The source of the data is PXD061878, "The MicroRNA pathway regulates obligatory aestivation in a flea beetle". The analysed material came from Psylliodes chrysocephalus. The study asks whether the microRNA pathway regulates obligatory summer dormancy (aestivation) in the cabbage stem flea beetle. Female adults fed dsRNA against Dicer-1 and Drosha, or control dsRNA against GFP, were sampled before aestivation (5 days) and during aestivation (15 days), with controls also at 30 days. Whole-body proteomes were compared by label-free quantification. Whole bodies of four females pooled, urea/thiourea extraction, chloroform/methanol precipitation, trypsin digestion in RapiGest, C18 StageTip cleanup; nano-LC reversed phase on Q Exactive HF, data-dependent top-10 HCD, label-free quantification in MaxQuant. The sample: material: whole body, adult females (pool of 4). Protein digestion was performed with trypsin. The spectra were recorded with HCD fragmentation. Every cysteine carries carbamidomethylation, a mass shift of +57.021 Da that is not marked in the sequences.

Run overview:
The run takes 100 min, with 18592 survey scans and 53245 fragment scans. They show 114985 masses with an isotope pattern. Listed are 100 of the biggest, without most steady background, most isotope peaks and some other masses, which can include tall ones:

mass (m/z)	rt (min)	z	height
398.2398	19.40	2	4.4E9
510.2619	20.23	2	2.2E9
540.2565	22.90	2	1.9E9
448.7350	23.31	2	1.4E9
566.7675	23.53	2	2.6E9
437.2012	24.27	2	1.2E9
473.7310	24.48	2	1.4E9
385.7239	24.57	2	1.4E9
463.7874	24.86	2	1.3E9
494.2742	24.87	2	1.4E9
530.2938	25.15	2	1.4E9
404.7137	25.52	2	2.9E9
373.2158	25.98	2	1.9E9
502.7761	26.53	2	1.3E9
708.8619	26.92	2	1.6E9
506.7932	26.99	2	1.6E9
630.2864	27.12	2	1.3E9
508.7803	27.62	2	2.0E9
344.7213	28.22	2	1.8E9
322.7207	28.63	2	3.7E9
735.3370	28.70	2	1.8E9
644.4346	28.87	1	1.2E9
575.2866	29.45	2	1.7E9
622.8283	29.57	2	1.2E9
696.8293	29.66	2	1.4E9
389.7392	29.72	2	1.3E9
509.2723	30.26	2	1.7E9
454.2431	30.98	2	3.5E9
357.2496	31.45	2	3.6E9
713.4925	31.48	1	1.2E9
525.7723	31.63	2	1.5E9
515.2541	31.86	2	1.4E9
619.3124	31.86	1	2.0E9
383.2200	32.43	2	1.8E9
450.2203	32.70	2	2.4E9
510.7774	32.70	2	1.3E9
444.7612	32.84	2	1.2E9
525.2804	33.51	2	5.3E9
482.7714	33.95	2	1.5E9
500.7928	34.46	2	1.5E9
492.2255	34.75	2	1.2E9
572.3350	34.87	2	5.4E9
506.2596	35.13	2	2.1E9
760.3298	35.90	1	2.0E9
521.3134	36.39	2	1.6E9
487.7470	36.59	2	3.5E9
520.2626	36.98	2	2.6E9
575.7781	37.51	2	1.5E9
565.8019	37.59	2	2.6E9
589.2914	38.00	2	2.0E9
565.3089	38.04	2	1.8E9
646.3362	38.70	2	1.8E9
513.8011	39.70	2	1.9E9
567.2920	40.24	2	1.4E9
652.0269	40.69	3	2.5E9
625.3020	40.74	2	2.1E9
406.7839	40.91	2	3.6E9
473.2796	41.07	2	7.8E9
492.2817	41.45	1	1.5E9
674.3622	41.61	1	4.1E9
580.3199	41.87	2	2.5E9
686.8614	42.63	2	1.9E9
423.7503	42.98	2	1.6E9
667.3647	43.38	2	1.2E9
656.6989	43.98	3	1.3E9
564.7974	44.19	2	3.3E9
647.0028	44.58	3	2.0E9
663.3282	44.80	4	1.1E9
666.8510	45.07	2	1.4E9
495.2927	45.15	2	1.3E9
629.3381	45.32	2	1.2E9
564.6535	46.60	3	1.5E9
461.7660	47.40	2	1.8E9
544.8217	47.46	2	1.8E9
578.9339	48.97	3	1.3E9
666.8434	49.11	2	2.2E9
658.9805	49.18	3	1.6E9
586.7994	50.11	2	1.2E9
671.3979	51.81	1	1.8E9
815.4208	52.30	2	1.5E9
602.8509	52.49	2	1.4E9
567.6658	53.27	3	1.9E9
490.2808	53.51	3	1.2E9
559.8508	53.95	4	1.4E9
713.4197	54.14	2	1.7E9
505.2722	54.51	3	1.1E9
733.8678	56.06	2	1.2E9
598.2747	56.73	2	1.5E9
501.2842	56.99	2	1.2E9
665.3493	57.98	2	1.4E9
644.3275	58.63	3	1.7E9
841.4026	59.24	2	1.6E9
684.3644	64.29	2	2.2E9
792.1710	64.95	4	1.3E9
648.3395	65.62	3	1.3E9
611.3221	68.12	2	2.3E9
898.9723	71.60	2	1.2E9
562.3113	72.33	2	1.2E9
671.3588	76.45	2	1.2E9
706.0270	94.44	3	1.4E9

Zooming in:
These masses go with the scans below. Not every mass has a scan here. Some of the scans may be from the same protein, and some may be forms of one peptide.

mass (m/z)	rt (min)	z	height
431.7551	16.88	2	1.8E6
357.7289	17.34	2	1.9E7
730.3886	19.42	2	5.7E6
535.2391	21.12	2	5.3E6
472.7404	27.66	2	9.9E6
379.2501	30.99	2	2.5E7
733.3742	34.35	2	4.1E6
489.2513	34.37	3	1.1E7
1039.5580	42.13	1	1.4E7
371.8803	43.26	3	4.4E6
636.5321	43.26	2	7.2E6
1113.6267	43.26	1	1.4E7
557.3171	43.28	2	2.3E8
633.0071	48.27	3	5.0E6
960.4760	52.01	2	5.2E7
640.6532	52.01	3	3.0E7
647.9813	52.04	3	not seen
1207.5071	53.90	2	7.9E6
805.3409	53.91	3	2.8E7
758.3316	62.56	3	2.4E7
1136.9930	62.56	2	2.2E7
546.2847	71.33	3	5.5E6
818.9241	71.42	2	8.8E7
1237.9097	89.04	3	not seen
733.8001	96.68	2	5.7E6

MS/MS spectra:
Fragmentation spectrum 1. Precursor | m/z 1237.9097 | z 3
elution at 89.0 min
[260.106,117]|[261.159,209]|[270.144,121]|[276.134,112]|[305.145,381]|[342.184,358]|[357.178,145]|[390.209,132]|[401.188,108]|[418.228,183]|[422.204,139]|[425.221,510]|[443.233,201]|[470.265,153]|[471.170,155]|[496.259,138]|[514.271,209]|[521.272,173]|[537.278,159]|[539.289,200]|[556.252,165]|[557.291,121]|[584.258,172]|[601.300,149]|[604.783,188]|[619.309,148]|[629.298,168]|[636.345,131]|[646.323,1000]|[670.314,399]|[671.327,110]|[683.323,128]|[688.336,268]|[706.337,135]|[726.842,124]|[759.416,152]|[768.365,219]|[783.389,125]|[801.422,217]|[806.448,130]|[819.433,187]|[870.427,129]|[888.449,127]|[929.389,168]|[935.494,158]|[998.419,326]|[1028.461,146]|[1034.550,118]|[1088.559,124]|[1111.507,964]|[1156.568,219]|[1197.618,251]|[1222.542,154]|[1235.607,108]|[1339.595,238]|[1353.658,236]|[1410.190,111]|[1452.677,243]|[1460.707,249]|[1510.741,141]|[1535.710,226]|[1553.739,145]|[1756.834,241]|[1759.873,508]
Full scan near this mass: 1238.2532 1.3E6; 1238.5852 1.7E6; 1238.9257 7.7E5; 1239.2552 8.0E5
ID: SLSSLSMISSIEWMQFQPPAEHSYSELPMLTAN
Confidence: high
From: Cytochrome c oxidase subunit 1 (cox1, A0A3G1GS55)
Ion assignments: [(646.323, "y6+"), (305.145, "y3+"), (342.184, "internal LPM"), (688.336, "b7-H2O+"), (1756.834, "y16+"), (801.422, "b8-H2O+"), (514.271, "internal PMLTA"), (443.233, "internal PMLT"), (819.433, "b8+"), (418.228, "y4+"), (629.298, "y6-NH3+"), (470.265, "b5-H2O+"), (759.416, "y7+"), (357.178, "b4-H2O+"), (706.337, "b7+"), (870.427, "y8-H2O+"), (888.449, "y8+"), (1088.559, "b11-H2O+"), (557.291, "b6-H2O+"), (270.144, "b3-H2O+"), (1235.607, "b12+")]

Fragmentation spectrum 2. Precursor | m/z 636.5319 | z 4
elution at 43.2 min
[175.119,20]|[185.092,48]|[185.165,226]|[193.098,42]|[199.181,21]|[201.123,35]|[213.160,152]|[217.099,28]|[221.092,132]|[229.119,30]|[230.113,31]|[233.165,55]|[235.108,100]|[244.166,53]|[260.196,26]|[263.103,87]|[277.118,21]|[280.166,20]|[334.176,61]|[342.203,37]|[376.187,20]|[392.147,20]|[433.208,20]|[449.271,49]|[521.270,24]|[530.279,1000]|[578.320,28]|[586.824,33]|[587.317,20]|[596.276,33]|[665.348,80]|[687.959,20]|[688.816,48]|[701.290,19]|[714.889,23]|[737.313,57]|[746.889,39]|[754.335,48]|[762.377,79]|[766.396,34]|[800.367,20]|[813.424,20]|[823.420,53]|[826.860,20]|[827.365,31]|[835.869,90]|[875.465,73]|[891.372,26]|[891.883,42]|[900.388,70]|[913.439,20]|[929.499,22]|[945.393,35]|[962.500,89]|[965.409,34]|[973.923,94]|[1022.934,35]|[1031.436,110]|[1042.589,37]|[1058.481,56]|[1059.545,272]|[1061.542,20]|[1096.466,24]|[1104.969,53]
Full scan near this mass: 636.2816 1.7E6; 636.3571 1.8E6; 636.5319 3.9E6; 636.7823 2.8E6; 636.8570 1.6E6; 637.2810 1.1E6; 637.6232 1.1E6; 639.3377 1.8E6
ID: YGLFDFEYMHQCQGTSESSKK via the M+1 peak
Confidence: very high
From: ADF-H domain-containing protein (PSYICH_LOCUS6932, A0A9P0CVM0)
Ion assignments: [(221.092, "b2+"), (1031.436, "y17++"), (973.923, "y16++"), (835.869, "y14++"), (665.348, "y6+"), (900.388, "y15++"), (334.176, "b3+"), (823.420, "y8+"), (1104.969, "y18++"), (449.271, "y4+"), (754.335, "y13++"), (688.816, "y12++"), (193.098, "a2+"), (891.883, "y15-NH3++"), (766.396, "y7+"), (965.409, "y16-NH3++"), (596.276, "b5+"), (827.365, "y14-H2O++ 13C"), (578.320, "y5+"), (1096.466, "y18-NH3++"), (376.187, "internal LFD"), (433.208, "internal GLFD"), (392.147, "internal DFE"), (687.959, "y17+++"), (826.860, "y14-H2O++")]

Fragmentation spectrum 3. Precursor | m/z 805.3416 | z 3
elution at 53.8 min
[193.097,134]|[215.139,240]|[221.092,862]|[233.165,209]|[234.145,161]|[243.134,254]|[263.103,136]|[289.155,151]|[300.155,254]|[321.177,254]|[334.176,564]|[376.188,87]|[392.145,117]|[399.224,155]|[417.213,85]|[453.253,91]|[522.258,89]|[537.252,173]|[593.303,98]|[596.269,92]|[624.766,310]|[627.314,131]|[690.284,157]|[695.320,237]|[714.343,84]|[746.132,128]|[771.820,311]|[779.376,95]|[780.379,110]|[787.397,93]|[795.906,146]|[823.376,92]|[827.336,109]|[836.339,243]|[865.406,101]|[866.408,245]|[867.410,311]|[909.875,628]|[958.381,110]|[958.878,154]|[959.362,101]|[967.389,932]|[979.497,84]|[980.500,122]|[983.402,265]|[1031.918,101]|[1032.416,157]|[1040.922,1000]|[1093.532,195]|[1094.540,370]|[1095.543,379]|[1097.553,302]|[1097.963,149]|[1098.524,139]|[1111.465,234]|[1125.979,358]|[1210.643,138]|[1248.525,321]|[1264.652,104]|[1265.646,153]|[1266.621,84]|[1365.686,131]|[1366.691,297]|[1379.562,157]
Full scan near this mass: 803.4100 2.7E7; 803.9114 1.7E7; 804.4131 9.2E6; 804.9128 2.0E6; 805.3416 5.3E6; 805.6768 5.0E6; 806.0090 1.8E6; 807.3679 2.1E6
ID: YGLFDFEYMHQCQGTSESSK
Confidence: very high
From: ADF-H domain-containing protein (PSYICH_LOCUS6932, A0A9P0CVM0)
Ion assignments: [(1040.922, "y17++"), (967.389, "y16++"), (221.092, "b2+"), (909.875, "y15++"), (334.176, "b3+"), (1125.979, "y19++"), (1248.525, "y11+"), (771.820, "y13++"), (624.766, "y11++"), (983.402, "y9+"), (321.177, "y3+"), (836.339, "y14++"), (695.320, "y7+"), (1111.465, "y10+"), (537.252, "y5+"), (234.145, "y2+"), (1379.562, "y12+"), (690.284, "y12++"), (1032.416, "y17-NH3++"), (958.878, "y16-NH3++"), (263.103, "internal FD"), (193.097, "a2+"), (392.145, "internal DFE"), (958.381, "y16-H2O++"), (827.336, "y14-H2O++"), (1031.918, "y17-H2O++"), (823.376, "y8+"), (596.269, "b5+"), (376.188, "internal LFD")]

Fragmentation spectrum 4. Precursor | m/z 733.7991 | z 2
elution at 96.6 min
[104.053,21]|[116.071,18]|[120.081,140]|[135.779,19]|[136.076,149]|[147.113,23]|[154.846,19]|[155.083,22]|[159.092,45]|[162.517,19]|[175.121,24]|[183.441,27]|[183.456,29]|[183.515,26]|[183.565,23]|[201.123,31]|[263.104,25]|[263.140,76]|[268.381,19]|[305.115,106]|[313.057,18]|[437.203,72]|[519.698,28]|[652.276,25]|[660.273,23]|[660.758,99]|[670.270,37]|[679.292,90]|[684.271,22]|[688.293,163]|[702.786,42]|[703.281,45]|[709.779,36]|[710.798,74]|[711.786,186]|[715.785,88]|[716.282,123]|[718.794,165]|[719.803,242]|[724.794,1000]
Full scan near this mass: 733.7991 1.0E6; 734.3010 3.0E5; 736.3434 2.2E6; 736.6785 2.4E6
ID: unassigned

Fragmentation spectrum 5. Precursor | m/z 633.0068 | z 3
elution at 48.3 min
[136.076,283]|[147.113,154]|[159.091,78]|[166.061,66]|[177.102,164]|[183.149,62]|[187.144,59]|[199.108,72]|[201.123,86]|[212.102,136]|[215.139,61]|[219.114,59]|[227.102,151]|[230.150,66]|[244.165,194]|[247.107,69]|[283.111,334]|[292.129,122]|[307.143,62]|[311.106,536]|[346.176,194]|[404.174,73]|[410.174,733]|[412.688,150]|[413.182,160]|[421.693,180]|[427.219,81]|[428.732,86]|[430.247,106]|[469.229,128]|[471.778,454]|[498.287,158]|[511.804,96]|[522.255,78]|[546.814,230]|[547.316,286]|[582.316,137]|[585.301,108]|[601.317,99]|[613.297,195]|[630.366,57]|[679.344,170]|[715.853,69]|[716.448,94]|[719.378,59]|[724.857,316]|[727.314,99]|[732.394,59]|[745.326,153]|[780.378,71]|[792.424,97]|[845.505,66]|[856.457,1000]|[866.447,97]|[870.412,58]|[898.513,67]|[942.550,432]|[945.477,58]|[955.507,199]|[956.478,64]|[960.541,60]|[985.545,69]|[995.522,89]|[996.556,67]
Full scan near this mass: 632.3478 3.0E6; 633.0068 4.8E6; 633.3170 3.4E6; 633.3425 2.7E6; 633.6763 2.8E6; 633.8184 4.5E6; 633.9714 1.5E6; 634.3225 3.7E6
ID: TQHYQSPLPEIEIITK
Confidence: high
From: Uncharacterized protein (PSYICH_LOCUS14467, A0A9P0GKB4)
Ion assignments: [(471.778, "y8++"), (942.550, "y8+"), (136.076, "imm. Y"), (421.693, "b7++"), (413.182, "b7-NH3++"), (147.113, "y1+"), (745.326, "b6+"), (412.688, "b7-H2O++"), (582.316, "internal PEIEI"), (212.102, "b2-H2O+"), (469.229, "b8-H2O++"), (727.314, "b6-H2O+"), (716.448, "y6+"), (845.505, "y7+"), (230.150, "y2-H2O+")]

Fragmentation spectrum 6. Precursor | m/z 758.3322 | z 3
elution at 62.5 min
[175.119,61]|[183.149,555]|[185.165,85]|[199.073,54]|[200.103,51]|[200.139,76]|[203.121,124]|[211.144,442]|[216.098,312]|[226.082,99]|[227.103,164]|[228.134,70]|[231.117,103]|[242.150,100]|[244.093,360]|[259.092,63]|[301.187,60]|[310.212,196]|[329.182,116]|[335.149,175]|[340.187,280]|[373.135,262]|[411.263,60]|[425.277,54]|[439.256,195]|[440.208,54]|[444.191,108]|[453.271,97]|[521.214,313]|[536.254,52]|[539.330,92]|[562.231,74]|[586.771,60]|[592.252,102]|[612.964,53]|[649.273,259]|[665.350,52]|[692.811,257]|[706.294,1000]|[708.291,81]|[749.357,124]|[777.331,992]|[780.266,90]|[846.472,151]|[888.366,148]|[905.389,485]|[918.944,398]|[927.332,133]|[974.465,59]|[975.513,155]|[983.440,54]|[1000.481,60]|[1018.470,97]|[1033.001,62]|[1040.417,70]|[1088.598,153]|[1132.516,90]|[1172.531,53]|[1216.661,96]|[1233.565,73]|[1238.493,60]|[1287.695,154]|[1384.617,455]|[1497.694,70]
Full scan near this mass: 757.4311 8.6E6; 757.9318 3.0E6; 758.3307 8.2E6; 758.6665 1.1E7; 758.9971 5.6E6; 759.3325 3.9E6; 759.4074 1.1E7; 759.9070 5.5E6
ID: NEEYEDFLTNLQAGGAGECR
Confidence: very high
From: ADF-H domain-containing protein (PSYICH_LOCUS6932, A0A9P0CVM0)
Ion assignments: [(706.294, "y7+"), (777.331, "y8+"), (905.389, "y9+"), (244.093, "b2+"), (521.214, "y4+"), (216.098, "a2+"), (373.135, "b3+"), (649.273, "y6+"), (335.149, "y2+"), (888.366, "y9-NH3+"), (927.332, "b7+"), (329.182, "internal LTN"), (444.191, "y9-H2O++"), (592.252, "y5+"), (242.150, "internal LQ"), (226.082, "b2-H2O+"), (1018.470, "y10+"), (1132.516, "y11+"), (780.266, "b6+"), (200.139, "internal NL-CO"), (1233.565, "y12+"), (228.134, "internal NL"), (1040.417, "b8+"), (259.092, "internal EE"), (175.119, "y1+"), (1238.493, "b10-NH3+"), (200.103, "internal QA")]

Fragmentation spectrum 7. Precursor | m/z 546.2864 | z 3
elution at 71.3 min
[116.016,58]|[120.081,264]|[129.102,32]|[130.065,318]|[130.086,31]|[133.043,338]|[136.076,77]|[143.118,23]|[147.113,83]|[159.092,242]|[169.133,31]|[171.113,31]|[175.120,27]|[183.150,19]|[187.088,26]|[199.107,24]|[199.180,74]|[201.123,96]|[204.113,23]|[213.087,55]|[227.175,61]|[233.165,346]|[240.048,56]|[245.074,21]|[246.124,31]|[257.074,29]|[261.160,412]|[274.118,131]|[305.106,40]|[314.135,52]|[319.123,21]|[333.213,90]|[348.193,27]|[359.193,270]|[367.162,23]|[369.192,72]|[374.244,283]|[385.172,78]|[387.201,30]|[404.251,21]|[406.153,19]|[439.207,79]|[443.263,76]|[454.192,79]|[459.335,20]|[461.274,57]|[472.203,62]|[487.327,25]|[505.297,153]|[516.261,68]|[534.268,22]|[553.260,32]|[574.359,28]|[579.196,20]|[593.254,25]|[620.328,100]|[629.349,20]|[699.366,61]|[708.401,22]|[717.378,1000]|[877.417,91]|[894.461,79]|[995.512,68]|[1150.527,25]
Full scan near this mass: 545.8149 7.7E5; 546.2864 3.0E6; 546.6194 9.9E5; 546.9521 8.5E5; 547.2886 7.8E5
ID: LFLISWCPDTASVK
Confidence: very high
From: ADF-H domain-containing protein (PSYICH_LOCUS6932, A0A9P0CVM0)
Ion assignments: [(717.378, "y7+"), (261.160, "b2+"), (233.165, "a2+"), (133.043, "imm. C(cam)"), (374.244, "b3+"), (359.193, "y7++"), (120.081, "imm. F"), (159.092, "imm. W"), (505.297, "y5+"), (274.118, "internal SW"), (620.328, "y6+"), (201.123, "internal IS"), (877.417, "y8+"), (333.213, "y3+"), (147.113, "y1+"), (439.207, "y8++"), (385.172, "internal PDTA"), (199.180, "internal LI-CO"), (369.192, "internal ISW-H2O"), (472.203, "internal PDTAS"), (699.366, "y7-H2O+"), (227.175, "internal LI"), (461.274, "internal FLIS"), (213.087, "internal PD"), (314.135, "internal PDT"), (129.102, "y1-H2O+"), (246.124, "internal SW-CO"), (130.086, "y1-NH3+"), (387.201, "internal ISW"), (574.359, "b5+"), (1150.527, "y10+"), (487.327, "b4+"), (404.251, "y4+"), (459.335, "a4+")]

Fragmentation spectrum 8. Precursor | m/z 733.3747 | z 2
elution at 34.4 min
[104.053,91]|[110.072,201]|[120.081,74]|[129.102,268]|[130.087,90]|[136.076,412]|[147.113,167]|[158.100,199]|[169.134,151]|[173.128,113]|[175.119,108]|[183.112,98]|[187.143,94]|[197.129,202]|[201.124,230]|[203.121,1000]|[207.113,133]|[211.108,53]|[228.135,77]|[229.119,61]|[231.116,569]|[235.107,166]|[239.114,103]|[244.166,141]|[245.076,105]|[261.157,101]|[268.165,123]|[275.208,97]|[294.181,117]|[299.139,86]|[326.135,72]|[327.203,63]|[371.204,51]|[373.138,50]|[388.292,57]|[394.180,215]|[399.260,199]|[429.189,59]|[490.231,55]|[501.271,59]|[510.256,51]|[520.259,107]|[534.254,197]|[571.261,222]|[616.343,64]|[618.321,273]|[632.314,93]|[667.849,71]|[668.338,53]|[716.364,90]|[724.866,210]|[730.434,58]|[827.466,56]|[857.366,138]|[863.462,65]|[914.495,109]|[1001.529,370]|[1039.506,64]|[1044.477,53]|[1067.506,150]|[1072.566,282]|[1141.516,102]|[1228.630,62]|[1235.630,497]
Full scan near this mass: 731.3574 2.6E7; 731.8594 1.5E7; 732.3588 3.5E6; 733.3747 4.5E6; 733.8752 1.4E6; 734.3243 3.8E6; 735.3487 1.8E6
ID: MVYASSFEYLKK
Confidence: very high
From: ADF-H domain-containing protein (PSYICH_LOCUS6932, A0A9P0CVM0)
Ion assignments: [(203.121, "a2+"), (231.116, "b2+"), (1235.630, "y10+"), (136.076, "imm. Y"), (1001.529, "y8+"), (1072.566, "y9+"), (618.321, "y10++"), (129.102, "y1-H2O+"), (394.180, "b3+"), (724.866, "prec-NH3++"), (147.113, "y1+"), (235.107, "internal YA"), (207.113, "internal YA-CO"), (914.495, "y7+"), (275.208, "y2+"), (104.053, "imm. M"), (130.087, "y1-NH3+"), (120.081, "imm. F"), (667.849, "y11++"), (501.271, "y8++"), (388.292, "y3+"), (827.466, "y6+")]

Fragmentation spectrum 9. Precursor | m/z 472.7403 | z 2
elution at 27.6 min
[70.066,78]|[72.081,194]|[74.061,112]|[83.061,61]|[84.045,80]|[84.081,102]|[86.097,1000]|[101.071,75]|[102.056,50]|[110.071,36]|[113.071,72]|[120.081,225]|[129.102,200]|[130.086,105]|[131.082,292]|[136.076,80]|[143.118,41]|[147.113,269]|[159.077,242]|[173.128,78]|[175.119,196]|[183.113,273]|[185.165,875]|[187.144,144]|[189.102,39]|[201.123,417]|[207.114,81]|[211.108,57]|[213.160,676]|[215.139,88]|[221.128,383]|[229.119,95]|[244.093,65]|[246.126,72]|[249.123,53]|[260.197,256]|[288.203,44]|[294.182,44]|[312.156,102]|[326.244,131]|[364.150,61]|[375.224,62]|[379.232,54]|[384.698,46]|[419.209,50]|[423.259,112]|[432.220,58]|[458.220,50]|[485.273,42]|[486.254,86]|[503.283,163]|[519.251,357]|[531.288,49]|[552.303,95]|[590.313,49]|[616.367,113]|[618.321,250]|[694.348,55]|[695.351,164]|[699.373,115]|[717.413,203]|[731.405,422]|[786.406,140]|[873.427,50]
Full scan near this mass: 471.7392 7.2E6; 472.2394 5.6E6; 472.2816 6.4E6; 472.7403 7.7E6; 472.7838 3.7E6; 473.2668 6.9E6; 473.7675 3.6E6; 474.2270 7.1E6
ID: ASSFEYLK
Confidence: very high
From: ADF-H domain-containing protein (PSYICH_LOCUS6932, A0A9P0CVM0)
Ion assignments: [(86.097, "imm. L/I"), (131.082, "a2+"), (147.113, "y1+"), (260.197, "y2+"), (159.077, "b2+"), (120.081, "imm. F"), (129.102, "y1-H2O+"), (786.406, "y6+"), (699.373, "y5+"), (423.259, "y3+"), (130.086, "y1-NH3+"), (84.081, "imm. K-NH3"), (552.303, "y4+"), (136.076, "imm. Y"), (84.045, "imm. E-H2O"), (364.150, "internal SFE"), (873.427, "y7+"), (102.056, "imm. E"), (384.698, "y6-H2O++")]

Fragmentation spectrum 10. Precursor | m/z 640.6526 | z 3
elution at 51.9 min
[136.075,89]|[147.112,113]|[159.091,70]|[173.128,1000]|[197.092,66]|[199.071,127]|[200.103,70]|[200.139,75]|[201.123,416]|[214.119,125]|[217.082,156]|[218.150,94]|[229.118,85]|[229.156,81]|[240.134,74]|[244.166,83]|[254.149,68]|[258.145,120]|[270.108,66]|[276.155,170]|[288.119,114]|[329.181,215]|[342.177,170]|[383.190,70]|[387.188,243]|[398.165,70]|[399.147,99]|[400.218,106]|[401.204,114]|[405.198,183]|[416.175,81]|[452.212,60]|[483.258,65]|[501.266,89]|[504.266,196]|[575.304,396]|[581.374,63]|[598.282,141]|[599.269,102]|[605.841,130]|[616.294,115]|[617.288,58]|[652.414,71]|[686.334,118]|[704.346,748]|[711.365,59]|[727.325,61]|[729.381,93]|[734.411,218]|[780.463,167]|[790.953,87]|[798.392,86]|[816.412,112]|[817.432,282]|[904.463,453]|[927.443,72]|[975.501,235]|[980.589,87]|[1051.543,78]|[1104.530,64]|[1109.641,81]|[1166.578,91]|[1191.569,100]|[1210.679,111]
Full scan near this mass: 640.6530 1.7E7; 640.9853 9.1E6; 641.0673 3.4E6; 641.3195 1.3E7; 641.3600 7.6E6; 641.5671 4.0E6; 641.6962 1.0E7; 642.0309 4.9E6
ID: SIQATDLSEASIEAVEEK
Confidence: very high
From: ADF-H domain-containing protein (PSYICH_LOCUS6932, A0A9P0CVM0)
Ion assignments: [(173.128, "a2+"), (704.346, "y6+"), (904.463, "y8+"), (201.123, "b2+"), (575.304, "y5+"), (817.432, "y7+"), (387.188, "y3-H2O+"), (975.501, "y9+"), (329.181, "b3+"), (504.266, "y4+"), (405.198, "y3+"), (276.155, "y2+"), (217.082, "internal TD"), (598.282, "b6-H2O+"), (199.071, "internal TD-H2O"), (258.145, "y2-H2O+"), (686.334, "y6-H2O+"), (616.294, "b6+"), (401.204, "internal ATDL"), (288.119, "internal ATD"), (147.112, "y1+"), (816.412, "b8+"), (400.218, "b4+"), (599.269, "b6-NH3+"), (1191.569, "y11+"), (729.381, "b7+"), (501.266, "b5+"), (798.392, "b8-H2O+"), (229.118, "internal DL"), (416.175, "internal QATD"), (927.443, "b9-H2O+"), (200.103, "internal QA"), (383.190, "b4-NH3+"), (270.108, "internal ATD-H2O"), (483.258, "b5-H2O+"), (711.365, "b7-H2O+")]

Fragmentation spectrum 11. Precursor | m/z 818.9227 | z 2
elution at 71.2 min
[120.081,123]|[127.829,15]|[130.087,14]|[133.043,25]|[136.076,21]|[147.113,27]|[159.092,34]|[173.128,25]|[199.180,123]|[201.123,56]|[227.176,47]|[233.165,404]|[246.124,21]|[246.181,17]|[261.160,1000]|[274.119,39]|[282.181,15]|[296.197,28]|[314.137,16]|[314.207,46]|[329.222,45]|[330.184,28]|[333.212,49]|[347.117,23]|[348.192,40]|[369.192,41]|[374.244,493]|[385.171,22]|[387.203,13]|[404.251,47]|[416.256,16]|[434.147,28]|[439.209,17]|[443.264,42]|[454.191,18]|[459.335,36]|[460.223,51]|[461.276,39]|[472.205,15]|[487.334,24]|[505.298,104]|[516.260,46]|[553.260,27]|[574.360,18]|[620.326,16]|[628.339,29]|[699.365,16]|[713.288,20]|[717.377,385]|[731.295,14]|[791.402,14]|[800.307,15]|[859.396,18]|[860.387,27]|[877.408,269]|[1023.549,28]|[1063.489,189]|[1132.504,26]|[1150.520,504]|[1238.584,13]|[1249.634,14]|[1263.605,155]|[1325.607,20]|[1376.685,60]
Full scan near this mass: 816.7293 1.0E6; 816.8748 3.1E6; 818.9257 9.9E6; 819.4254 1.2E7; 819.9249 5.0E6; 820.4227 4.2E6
Same neutral mass as scan 7, in a different charge state and at about the same time. The peaks in common include scan 7's y3+, y4+, y5+, y6+, y7+, y8+, y8++ and y10+.
ID: LFLISWCPDTASVK
Confidence: very high
From: ADF-H domain-containing protein (PSYICH_LOCUS6932, A0A9P0CVM0)
Ion assignments: [(261.160, "b2+"), (1150.520, "y10+"), (374.244, "b3+"), (233.165, "a2+"), (717.377, "y7+"), (877.408, "y8+"), (1063.489, "y9+"), (1263.605, "y11+"), (199.180, "internal LI-CO"), (120.081, "imm. F"), (505.298, "y5+"), (1376.685, "y12+"), (201.123, "internal IS"), (333.212, "y3+"), (404.251, "y4+"), (227.176, "internal LI"), (314.207, "internal LIS"), (369.192, "internal ISW-H2O"), (274.119, "internal SW"), (461.276, "internal FLIS"), (159.092, "imm. W"), (296.197, "internal LIS-H2O"), (434.147, "internal SWC"), (860.387, "y8-NH3+"), (147.113, "y1+"), (1132.504, "y10-H2O+"), (173.128, "internal IS-CO"), (133.043, "imm. C(cam)"), (347.117, "internal WC"), (385.171, "internal PDTA"), (246.124, "internal SW-CO"), (859.396, "y8-H2O+"), (574.360, "b5+"), (246.181, "y2+"), (439.209, "y8++"), (314.137, "internal PDT"), (699.365, "y7-H2O+"), (620.326, "y6+"), (472.205, "internal PDTAS"), (130.087, "y1-NH3+"), (387.203, "internal ISW")]

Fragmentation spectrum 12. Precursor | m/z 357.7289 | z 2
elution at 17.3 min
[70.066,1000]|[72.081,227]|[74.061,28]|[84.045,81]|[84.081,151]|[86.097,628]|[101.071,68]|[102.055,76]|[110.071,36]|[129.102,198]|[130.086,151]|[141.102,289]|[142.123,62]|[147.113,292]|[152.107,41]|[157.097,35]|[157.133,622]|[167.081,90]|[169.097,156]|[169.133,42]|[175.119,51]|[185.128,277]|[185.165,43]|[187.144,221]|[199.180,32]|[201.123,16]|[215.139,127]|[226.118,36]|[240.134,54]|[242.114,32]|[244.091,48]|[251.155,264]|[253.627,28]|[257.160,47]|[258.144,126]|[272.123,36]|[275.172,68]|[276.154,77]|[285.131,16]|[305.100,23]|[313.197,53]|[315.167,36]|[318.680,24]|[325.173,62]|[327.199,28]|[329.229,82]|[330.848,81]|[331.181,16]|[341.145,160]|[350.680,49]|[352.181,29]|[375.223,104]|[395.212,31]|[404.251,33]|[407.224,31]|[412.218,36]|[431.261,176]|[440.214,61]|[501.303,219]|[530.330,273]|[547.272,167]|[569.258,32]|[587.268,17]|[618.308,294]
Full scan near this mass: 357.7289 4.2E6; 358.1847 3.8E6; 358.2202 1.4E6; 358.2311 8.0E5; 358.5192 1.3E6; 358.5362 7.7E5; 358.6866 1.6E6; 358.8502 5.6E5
ID: ALVGVQK
Confidence: low
From: ADF-H domain-containing protein (PSYICH_LOCUS6932, A0A9P0CVM0), if the peptide is right
Ion assignments: [(86.097, "imm. L/I"), (157.133, "a2+"), (147.113, "y1+"), (185.128, "b2+"), (530.330, "y5+"), (72.081, "imm. V"), (129.102, "y1-H2O+"), (431.261, "y4+"), (84.081, "imm. K-NH3"), (130.086, "y1-NH3+"), (258.144, "y2-NH3+"), (84.045, "imm. Q-NH3"), (275.172, "y2+"), (101.071, "imm. Q"), (257.160, "y2-H2O+")]

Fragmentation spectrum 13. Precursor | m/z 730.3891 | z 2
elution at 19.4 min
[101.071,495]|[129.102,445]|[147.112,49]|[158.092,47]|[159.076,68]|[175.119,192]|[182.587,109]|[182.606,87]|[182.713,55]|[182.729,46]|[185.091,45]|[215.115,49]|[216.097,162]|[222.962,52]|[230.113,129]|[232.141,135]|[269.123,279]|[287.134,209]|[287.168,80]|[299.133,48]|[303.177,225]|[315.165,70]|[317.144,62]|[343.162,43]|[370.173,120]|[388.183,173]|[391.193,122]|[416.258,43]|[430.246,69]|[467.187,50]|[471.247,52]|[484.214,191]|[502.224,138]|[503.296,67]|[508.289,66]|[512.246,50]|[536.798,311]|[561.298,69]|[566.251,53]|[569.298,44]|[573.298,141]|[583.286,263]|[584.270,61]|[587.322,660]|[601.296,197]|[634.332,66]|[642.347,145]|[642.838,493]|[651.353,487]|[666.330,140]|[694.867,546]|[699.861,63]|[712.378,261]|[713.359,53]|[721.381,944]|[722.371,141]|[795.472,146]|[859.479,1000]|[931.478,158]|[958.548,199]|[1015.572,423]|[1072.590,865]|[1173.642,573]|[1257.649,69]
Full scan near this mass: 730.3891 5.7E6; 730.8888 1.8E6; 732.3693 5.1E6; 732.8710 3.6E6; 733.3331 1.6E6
ID: unidentified

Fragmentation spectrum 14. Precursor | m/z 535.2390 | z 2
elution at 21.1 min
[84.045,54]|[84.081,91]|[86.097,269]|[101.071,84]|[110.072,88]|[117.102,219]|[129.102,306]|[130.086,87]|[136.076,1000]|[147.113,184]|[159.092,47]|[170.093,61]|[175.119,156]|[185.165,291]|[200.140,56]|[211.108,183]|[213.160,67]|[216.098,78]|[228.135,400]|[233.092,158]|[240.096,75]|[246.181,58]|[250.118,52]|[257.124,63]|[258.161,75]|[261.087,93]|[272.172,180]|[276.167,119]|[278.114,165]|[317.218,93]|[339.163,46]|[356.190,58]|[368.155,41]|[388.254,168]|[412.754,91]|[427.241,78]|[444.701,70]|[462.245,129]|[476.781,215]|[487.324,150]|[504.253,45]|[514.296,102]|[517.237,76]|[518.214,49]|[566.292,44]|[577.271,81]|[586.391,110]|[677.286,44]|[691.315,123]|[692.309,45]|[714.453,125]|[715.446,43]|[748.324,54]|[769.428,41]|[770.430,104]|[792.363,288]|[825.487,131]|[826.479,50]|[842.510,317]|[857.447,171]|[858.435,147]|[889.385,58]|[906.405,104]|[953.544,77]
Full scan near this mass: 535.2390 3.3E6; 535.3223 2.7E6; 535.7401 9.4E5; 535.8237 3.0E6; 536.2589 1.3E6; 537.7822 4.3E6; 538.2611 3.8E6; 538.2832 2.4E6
ID: YNTNDWTR
Confidence: very high
From: NADH dehydrogenase [ubiquinone] 1 beta subcomplex subunit 6 (PSYICH_LOCUS14226, A0A9P0DC13)
Ion assignments: [(136.076, "imm. Y"), (792.363, "y6+"), (278.114, "b2+"), (175.119, "y1+"), (462.245, "y3+"), (691.315, "y5+"), (276.167, "y2+"), (906.405, "y7+"), (261.087, "b2-NH3+"), (577.271, "y4+"), (444.701, "y7-H2O++"), (889.385, "y7-NH3+"), (250.118, "a2+"), (159.092, "imm. W")]
Probably mixed in: VQQQVVAGIK (2+, m/z 535.32): y1+ 147.113, b2+ 228.135, y3+ 317.218, b3+ 356.190, y4+ 388.254, y5+ 487.324, y6+ 586.391, y7+ 714.453, y8+ 842.510

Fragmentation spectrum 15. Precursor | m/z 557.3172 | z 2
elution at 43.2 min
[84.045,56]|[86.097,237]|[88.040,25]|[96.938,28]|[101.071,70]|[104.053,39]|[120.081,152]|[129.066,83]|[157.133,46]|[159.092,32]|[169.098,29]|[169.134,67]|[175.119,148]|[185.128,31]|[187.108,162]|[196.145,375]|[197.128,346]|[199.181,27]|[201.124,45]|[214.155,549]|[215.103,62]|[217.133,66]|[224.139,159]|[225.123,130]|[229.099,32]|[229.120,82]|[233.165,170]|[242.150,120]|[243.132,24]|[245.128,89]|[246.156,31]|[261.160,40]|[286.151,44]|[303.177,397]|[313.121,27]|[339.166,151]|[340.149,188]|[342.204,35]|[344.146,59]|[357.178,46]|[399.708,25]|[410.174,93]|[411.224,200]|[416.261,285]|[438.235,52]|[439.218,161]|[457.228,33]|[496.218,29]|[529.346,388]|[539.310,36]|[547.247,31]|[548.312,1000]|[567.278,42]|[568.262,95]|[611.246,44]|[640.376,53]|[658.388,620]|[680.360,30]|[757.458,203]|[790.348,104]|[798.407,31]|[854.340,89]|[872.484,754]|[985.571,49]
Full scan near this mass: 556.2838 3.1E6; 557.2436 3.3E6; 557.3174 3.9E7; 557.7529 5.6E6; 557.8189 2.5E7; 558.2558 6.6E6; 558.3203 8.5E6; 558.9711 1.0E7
ID: QIDVELIGAR
Confidence: very high
From: ADF-H domain-containing protein (PSYICH_LOCUS6932, A0A9P0CVM0)
Ion assignments: [(548.312, "prec-H2O++"), (872.484, "y8+"), (658.388, "y6+"), (214.155, "a2+"), (303.177, "y3+"), (529.346, "y5+"), (416.261, "y4+"), (86.097, "imm. L/I"), (757.458, "y7+"), (340.149, "b3-NH3+"), (187.108, "internal DV-CO"), (439.218, "b4-NH3+"), (224.139, "b2-H2O+"), (339.166, "b3-H2O+"), (175.119, "y1+"), (225.123, "b2-NH3+"), (242.150, "b2+"), (568.262, "b5-NH3+"), (129.066, "internal GA"), (229.120, "internal ID"), (101.071, "a1+"), (215.103, "internal DV"), (344.146, "internal DVE"), (84.045, "imm. E-H2O"), (640.376, "y6-H2O+"), (438.235, "b4-H2O+"), (985.571, "y9+"), (357.178, "b3+"), (201.124, "internal ID-CO"), (286.151, "y3-NH3+"), (567.278, "b5-H2O+"), (342.204, "internal VEL"), (457.228, "internal IDVE"), (246.156, "y2+"), (680.360, "b6-H2O+"), (88.040, "imm. D"), (243.132, "internal EL")]

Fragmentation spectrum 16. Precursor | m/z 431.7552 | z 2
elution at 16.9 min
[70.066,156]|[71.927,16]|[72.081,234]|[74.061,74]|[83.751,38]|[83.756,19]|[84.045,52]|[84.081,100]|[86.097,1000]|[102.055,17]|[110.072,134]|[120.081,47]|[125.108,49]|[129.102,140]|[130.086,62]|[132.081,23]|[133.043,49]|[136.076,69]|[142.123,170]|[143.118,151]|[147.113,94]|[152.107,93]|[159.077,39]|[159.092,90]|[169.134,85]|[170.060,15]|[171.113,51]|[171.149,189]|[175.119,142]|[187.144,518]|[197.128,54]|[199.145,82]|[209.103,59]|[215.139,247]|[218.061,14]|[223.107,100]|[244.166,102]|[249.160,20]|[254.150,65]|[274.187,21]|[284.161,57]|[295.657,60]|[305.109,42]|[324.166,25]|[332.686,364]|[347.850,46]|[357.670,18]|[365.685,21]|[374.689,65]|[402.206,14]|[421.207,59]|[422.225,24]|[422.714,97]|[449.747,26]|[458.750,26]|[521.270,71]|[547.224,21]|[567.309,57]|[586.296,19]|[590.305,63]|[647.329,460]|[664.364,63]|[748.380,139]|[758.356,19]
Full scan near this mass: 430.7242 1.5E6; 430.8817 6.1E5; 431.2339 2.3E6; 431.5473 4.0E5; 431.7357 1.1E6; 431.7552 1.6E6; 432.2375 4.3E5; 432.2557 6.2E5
ID: VVPPPEPK
Confidence: very low
From: Uncharacterized protein (PSYICH_LOCUS14467, A0A9P0GKB4), if the peptide is right
Ion assignments: [(647.329, "y6-NH3+"), (332.686, "y6++"), (72.081, "imm. V"), (171.149, "a2+"), (70.066, "imm. P"), (129.102, "y1-H2O+"), (244.166, "y2+"), (84.081, "imm. K-NH3"), (147.113, "y1+"), (199.145, "b2+"), (664.364, "y6+"), (130.086, "y1-NH3+"), (421.207, "internal PPPE"), (567.309, "y5+"), (284.161, "y5++"), (84.045, "imm. E-H2O"), (102.055, "imm. E")]

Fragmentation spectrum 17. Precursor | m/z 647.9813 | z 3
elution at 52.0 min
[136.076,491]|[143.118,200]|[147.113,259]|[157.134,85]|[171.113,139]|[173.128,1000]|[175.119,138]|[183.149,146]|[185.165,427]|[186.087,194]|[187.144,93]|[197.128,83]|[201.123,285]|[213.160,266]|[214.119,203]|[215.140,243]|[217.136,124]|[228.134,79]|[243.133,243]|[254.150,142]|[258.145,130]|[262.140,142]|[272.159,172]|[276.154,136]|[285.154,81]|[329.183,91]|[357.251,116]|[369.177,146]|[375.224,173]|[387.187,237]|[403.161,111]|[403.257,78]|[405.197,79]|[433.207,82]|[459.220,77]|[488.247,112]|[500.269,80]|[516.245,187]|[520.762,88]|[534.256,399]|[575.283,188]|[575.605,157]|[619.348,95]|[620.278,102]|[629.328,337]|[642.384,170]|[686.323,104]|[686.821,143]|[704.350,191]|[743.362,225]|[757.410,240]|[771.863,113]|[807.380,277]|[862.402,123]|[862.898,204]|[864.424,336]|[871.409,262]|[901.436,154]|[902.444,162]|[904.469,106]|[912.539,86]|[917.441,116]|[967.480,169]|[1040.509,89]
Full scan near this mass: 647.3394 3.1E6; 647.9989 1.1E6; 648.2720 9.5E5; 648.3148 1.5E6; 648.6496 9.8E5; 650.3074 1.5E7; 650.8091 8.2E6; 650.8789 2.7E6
Relative to scan 10, this peptide measures about 21.99 Da heavier. Recurring here: scan 10's b2+, b3+, y1+, y2+, y3+, y6+ and y8+.
ID: SIQATDLSEASIEAVEEK with a sodium ion in place of a proton (+21.982 Da); the site is not settled
Confidence: high
From: ADF-H domain-containing protein (PSYICH_LOCUS6932, A0A9P0CVM0)
Ion assignments: [(173.128, "a2+"), (201.123, "b2+"), (807.380, "y15++"), (871.409, "y16++"), (147.113, "y1+"), (387.187, "y3-H2O+"), (862.898, "y16-NH3++"), (704.350, "y6+"), (272.159, "internal ASI"), (254.150, "internal ASI-H2O"), (276.154, "y2+"), (258.145, "y2-H2O+"), (862.402, "y16-H2O++"), (771.863, "y14++"), (488.247, "y9++"), (904.469, "y8+"), (686.323, "y6-H2O+"), (329.183, "b3+"), (405.197, "y3+")]

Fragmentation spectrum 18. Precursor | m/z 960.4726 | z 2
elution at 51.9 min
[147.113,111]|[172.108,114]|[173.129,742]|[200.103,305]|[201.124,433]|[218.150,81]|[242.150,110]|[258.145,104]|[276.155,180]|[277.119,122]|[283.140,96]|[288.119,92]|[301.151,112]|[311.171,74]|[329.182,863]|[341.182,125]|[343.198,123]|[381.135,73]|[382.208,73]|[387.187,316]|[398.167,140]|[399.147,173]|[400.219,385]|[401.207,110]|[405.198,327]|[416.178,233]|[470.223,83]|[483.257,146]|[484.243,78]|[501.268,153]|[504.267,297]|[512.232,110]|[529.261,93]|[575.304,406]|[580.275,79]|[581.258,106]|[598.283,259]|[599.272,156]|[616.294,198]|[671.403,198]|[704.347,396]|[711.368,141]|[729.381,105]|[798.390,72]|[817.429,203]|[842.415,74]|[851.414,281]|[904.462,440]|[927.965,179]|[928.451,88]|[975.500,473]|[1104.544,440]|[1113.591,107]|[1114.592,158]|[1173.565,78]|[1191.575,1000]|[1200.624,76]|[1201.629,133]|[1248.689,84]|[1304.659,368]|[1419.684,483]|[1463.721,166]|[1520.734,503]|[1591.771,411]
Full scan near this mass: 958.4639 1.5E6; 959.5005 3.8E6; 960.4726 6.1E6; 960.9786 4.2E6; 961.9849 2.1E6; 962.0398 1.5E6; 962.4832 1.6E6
Same neutral mass as scan 10, at another charge and at about the same time. Recurring here: scan 10's y3+, y4+, y5+, y6+, y7+, y8+, y9+ and y11+.
ID: SIQATDLSEASIEAVEEK
Confidence: very high
From: ADF-H domain-containing protein (PSYICH_LOCUS6932, A0A9P0CVM0)
Ion assignments: [(1191.575, "y11+"), (329.182, "b3+"), (173.129, "a2+"), (1520.734, "y14+"), (1419.684, "y13+"), (975.500, "y9+"), (1104.544, "y10+"), (904.462, "y8+"), (201.124, "b2+"), (1591.771, "y15+"), (575.304, "y5+"), (704.347, "y6+"), (400.219, "b4+"), (1304.659, "y12+"), (405.198, "y3+"), (387.187, "y3-H2O+"), (200.103, "internal QA"), (504.267, "y4+"), (851.414, "y16-H2O++"), (598.283, "b6-H2O+"), (416.178, "internal QATD"), (817.429, "y7+"), (616.294, "b6+"), (276.155, "y2+"), (599.272, "b6-NH3+"), (501.268, "b5+"), (483.257, "b5-H2O+"), (711.368, "b7-H2O+"), (172.108, "internal QA-CO"), (301.151, "internal QAT"), (147.113, "y1+"), (242.150, "internal IQ"), (729.381, "b7+"), (258.145, "y2-H2O+"), (283.140, "internal QAT-H2O"), (288.119, "internal ATD"), (484.243, "b5-NH3+"), (1173.565, "y11-H2O+"), (311.171, "b3-H2O+"), (382.208, "b4-H2O+")]

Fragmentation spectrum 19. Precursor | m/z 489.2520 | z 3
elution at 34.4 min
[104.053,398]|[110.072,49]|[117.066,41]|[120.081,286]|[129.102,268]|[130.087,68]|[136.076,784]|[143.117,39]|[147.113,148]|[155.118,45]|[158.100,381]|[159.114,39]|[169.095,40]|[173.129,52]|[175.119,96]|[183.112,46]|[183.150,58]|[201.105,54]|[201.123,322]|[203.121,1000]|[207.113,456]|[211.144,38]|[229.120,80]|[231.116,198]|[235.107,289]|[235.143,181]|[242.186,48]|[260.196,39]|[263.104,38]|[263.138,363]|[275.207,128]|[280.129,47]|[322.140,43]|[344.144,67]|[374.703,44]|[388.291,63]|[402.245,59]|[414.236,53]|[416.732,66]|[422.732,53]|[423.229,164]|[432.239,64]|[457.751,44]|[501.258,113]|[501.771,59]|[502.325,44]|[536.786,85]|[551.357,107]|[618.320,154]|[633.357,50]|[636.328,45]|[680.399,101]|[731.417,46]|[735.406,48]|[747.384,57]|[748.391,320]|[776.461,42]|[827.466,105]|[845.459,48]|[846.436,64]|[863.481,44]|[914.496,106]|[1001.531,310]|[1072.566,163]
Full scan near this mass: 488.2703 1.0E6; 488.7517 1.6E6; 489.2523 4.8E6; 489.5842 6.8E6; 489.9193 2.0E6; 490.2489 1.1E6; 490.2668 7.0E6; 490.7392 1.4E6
Same neutral mass as scan 8, at another charge and at about the same time. The peaks in common include that scan's y1+, y2+, y3+, y6+, y7+, y8+, y9+ and y10++.
ID: MVYASSFEYLKK
Confidence: very high
From: ADF-H domain-containing protein (PSYICH_LOCUS6932, A0A9P0CVM0)
Ion assignments: [(203.121, "a2+"), (136.076, "imm. Y"), (207.113, "internal YA-CO"), (104.053, "imm. M"), (263.138, "internal VY"), (1001.531, "y8+"), (235.107, "internal YA"), (120.081, "imm. F"), (129.102, "y1-H2O+"), (231.116, "b2+"), (235.143, "internal VY-CO"), (1072.566, "y9+"), (618.320, "y10++"), (147.113, "y1+"), (275.207, "y2+"), (551.357, "y4+"), (914.496, "y7+"), (827.466, "y6+"), (680.399, "y5+"), (536.786, "y9++"), (130.087, "y1-NH3+"), (388.291, "y3+"), (414.236, "y6++"), (242.186, "internal LK"), (457.751, "y7++"), (322.140, "internal YAS")]

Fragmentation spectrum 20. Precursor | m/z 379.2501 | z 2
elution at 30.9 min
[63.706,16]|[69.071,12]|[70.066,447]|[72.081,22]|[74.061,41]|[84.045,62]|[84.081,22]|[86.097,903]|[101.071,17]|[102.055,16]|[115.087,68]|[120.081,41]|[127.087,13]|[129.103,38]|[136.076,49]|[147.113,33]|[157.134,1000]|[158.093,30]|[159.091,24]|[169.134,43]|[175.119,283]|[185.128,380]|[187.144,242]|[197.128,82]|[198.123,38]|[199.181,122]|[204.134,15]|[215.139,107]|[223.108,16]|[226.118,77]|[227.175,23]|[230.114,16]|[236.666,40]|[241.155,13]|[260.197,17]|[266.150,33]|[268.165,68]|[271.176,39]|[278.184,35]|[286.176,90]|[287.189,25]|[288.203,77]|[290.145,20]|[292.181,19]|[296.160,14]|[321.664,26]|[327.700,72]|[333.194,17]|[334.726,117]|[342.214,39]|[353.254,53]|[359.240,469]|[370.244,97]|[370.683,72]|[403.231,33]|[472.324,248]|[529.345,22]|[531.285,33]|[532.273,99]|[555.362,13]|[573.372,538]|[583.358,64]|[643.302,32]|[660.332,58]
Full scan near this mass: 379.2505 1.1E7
ID: AITALLR
Confidence: low
Other candidates: AITLALR [very low]
These differ by one swap of neighbours.
From: Spaetzle domain-containing protein (PSYICH_LOCUS8263, A0A9P0CZJ0), if the peptide is right
Ion assignments (top candidate): [(157.134, "a2+"), (86.097, "imm. L/I"), (573.372, "y5+"), (185.128, "b2+"), (175.119, "y1+"), (472.324, "y4+"), (187.144, "internal IT-CO"), (199.181, "internal LL-CO"), (334.726, "y6-H2O++"), (215.139, "internal IT"), (370.244, "prec-H2O++"), (286.176, "b3+"), (197.128, "internal IT-H2O"), (288.203, "y2+"), (268.165, "b3-H2O+"), (74.061, "imm. T"), (236.666, "y4++"), (271.176, "y2-NH3+"), (278.184, "y5-H2O++"), (158.093, "y1-NH3+"), (287.189, "y5++"), (227.175, "internal LL"), (555.362, "y5-H2O+")]

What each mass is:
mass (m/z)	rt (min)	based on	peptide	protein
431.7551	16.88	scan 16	VVPPPEPK (only a guess)	Uncharacterized protein (A0A9P0GKB4), if the peptide is right
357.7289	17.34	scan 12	ALVGVQK (uncertain)	ADF-H domain-containing protein (A0A9P0CVM0), if the peptide is right
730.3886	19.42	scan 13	unknown	-
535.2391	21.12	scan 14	YNTNDWTR	NADH dehydrogenase [ubiquinone] 1 beta subcomplex subunit 6 (A0A9P0DC13)
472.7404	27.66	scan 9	ASSFEYLK	ADF-H domain-containing protein (A0A9P0CVM0)
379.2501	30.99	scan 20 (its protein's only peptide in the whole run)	AITALLR (only a guess)	Spaetzle domain-containing protein (A0A9P0CZJ0), if the peptide is right (rests on one peptide)
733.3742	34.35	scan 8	MVYASSFEYLKK	ADF-H domain-containing protein (A0A9P0CVM0)
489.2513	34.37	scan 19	MVYASSFEYLKK	ADF-H domain-containing protein (A0A9P0CVM0)
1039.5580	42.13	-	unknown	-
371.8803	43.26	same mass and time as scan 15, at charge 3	QIDVELIGAR	ADF-H domain-containing protein (A0A9P0CVM0)
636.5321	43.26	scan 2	YGLFDFEYMHQCQGTSESSKK via the M+1 peak	ADF-H domain-containing protein (A0A9P0CVM0)
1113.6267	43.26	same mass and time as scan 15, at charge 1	QIDVELIGAR	ADF-H domain-containing protein (A0A9P0CVM0)
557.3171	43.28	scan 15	QIDVELIGAR	ADF-H domain-containing protein (A0A9P0CVM0)
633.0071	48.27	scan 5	TQHYQSPLPEIEIITK	Uncharacterized protein (A0A9P0GKB4)
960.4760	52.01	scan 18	SIQATDLSEASIEAVEEK	ADF-H domain-containing protein (A0A9P0CVM0)
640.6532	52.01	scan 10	SIQATDLSEASIEAVEEK	ADF-H domain-containing protein (A0A9P0CVM0)
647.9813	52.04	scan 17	SIQATDLSEASIEAVEEK + a sodium ion in place of a proton (+21.982 Da) (site open)	ADF-H domain-containing protein (A0A9P0CVM0)
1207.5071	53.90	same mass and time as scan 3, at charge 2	YGLFDFEYMHQCQGTSESSK	ADF-H domain-containing protein (A0A9P0CVM0)
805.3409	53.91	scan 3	YGLFDFEYMHQCQGTSESSK	ADF-H domain-containing protein (A0A9P0CVM0)
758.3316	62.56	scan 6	NEEYEDFLTNLQAGGAGECR	ADF-H domain-containing protein (A0A9P0CVM0)
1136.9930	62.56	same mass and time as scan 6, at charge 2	NEEYEDFLTNLQAGGAGECR	ADF-H domain-containing protein (A0A9P0CVM0)
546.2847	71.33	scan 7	LFLISWCPDTASVK	ADF-H domain-containing protein (A0A9P0CVM0)
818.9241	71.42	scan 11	LFLISWCPDTASVK	ADF-H domain-containing protein (A0A9P0CVM0)
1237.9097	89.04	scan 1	SLSSLSMISSIEWMQFQPPAEHSYSELPMLTAN	cox1
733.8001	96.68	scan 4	unknown	-

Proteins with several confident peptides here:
- Scans 2, 3, 6, 7, 8, 9, 10, 11, 15, 17, 18 and 19: 8 peptides of ADF-H domain-containing protein (PSYICH_LOCUS6932, A0A9P0CVM0). These scans cover residues 36-86, 89-102, 105-116 and 124-141 of its 148 residues. Scan 12 may belong here too.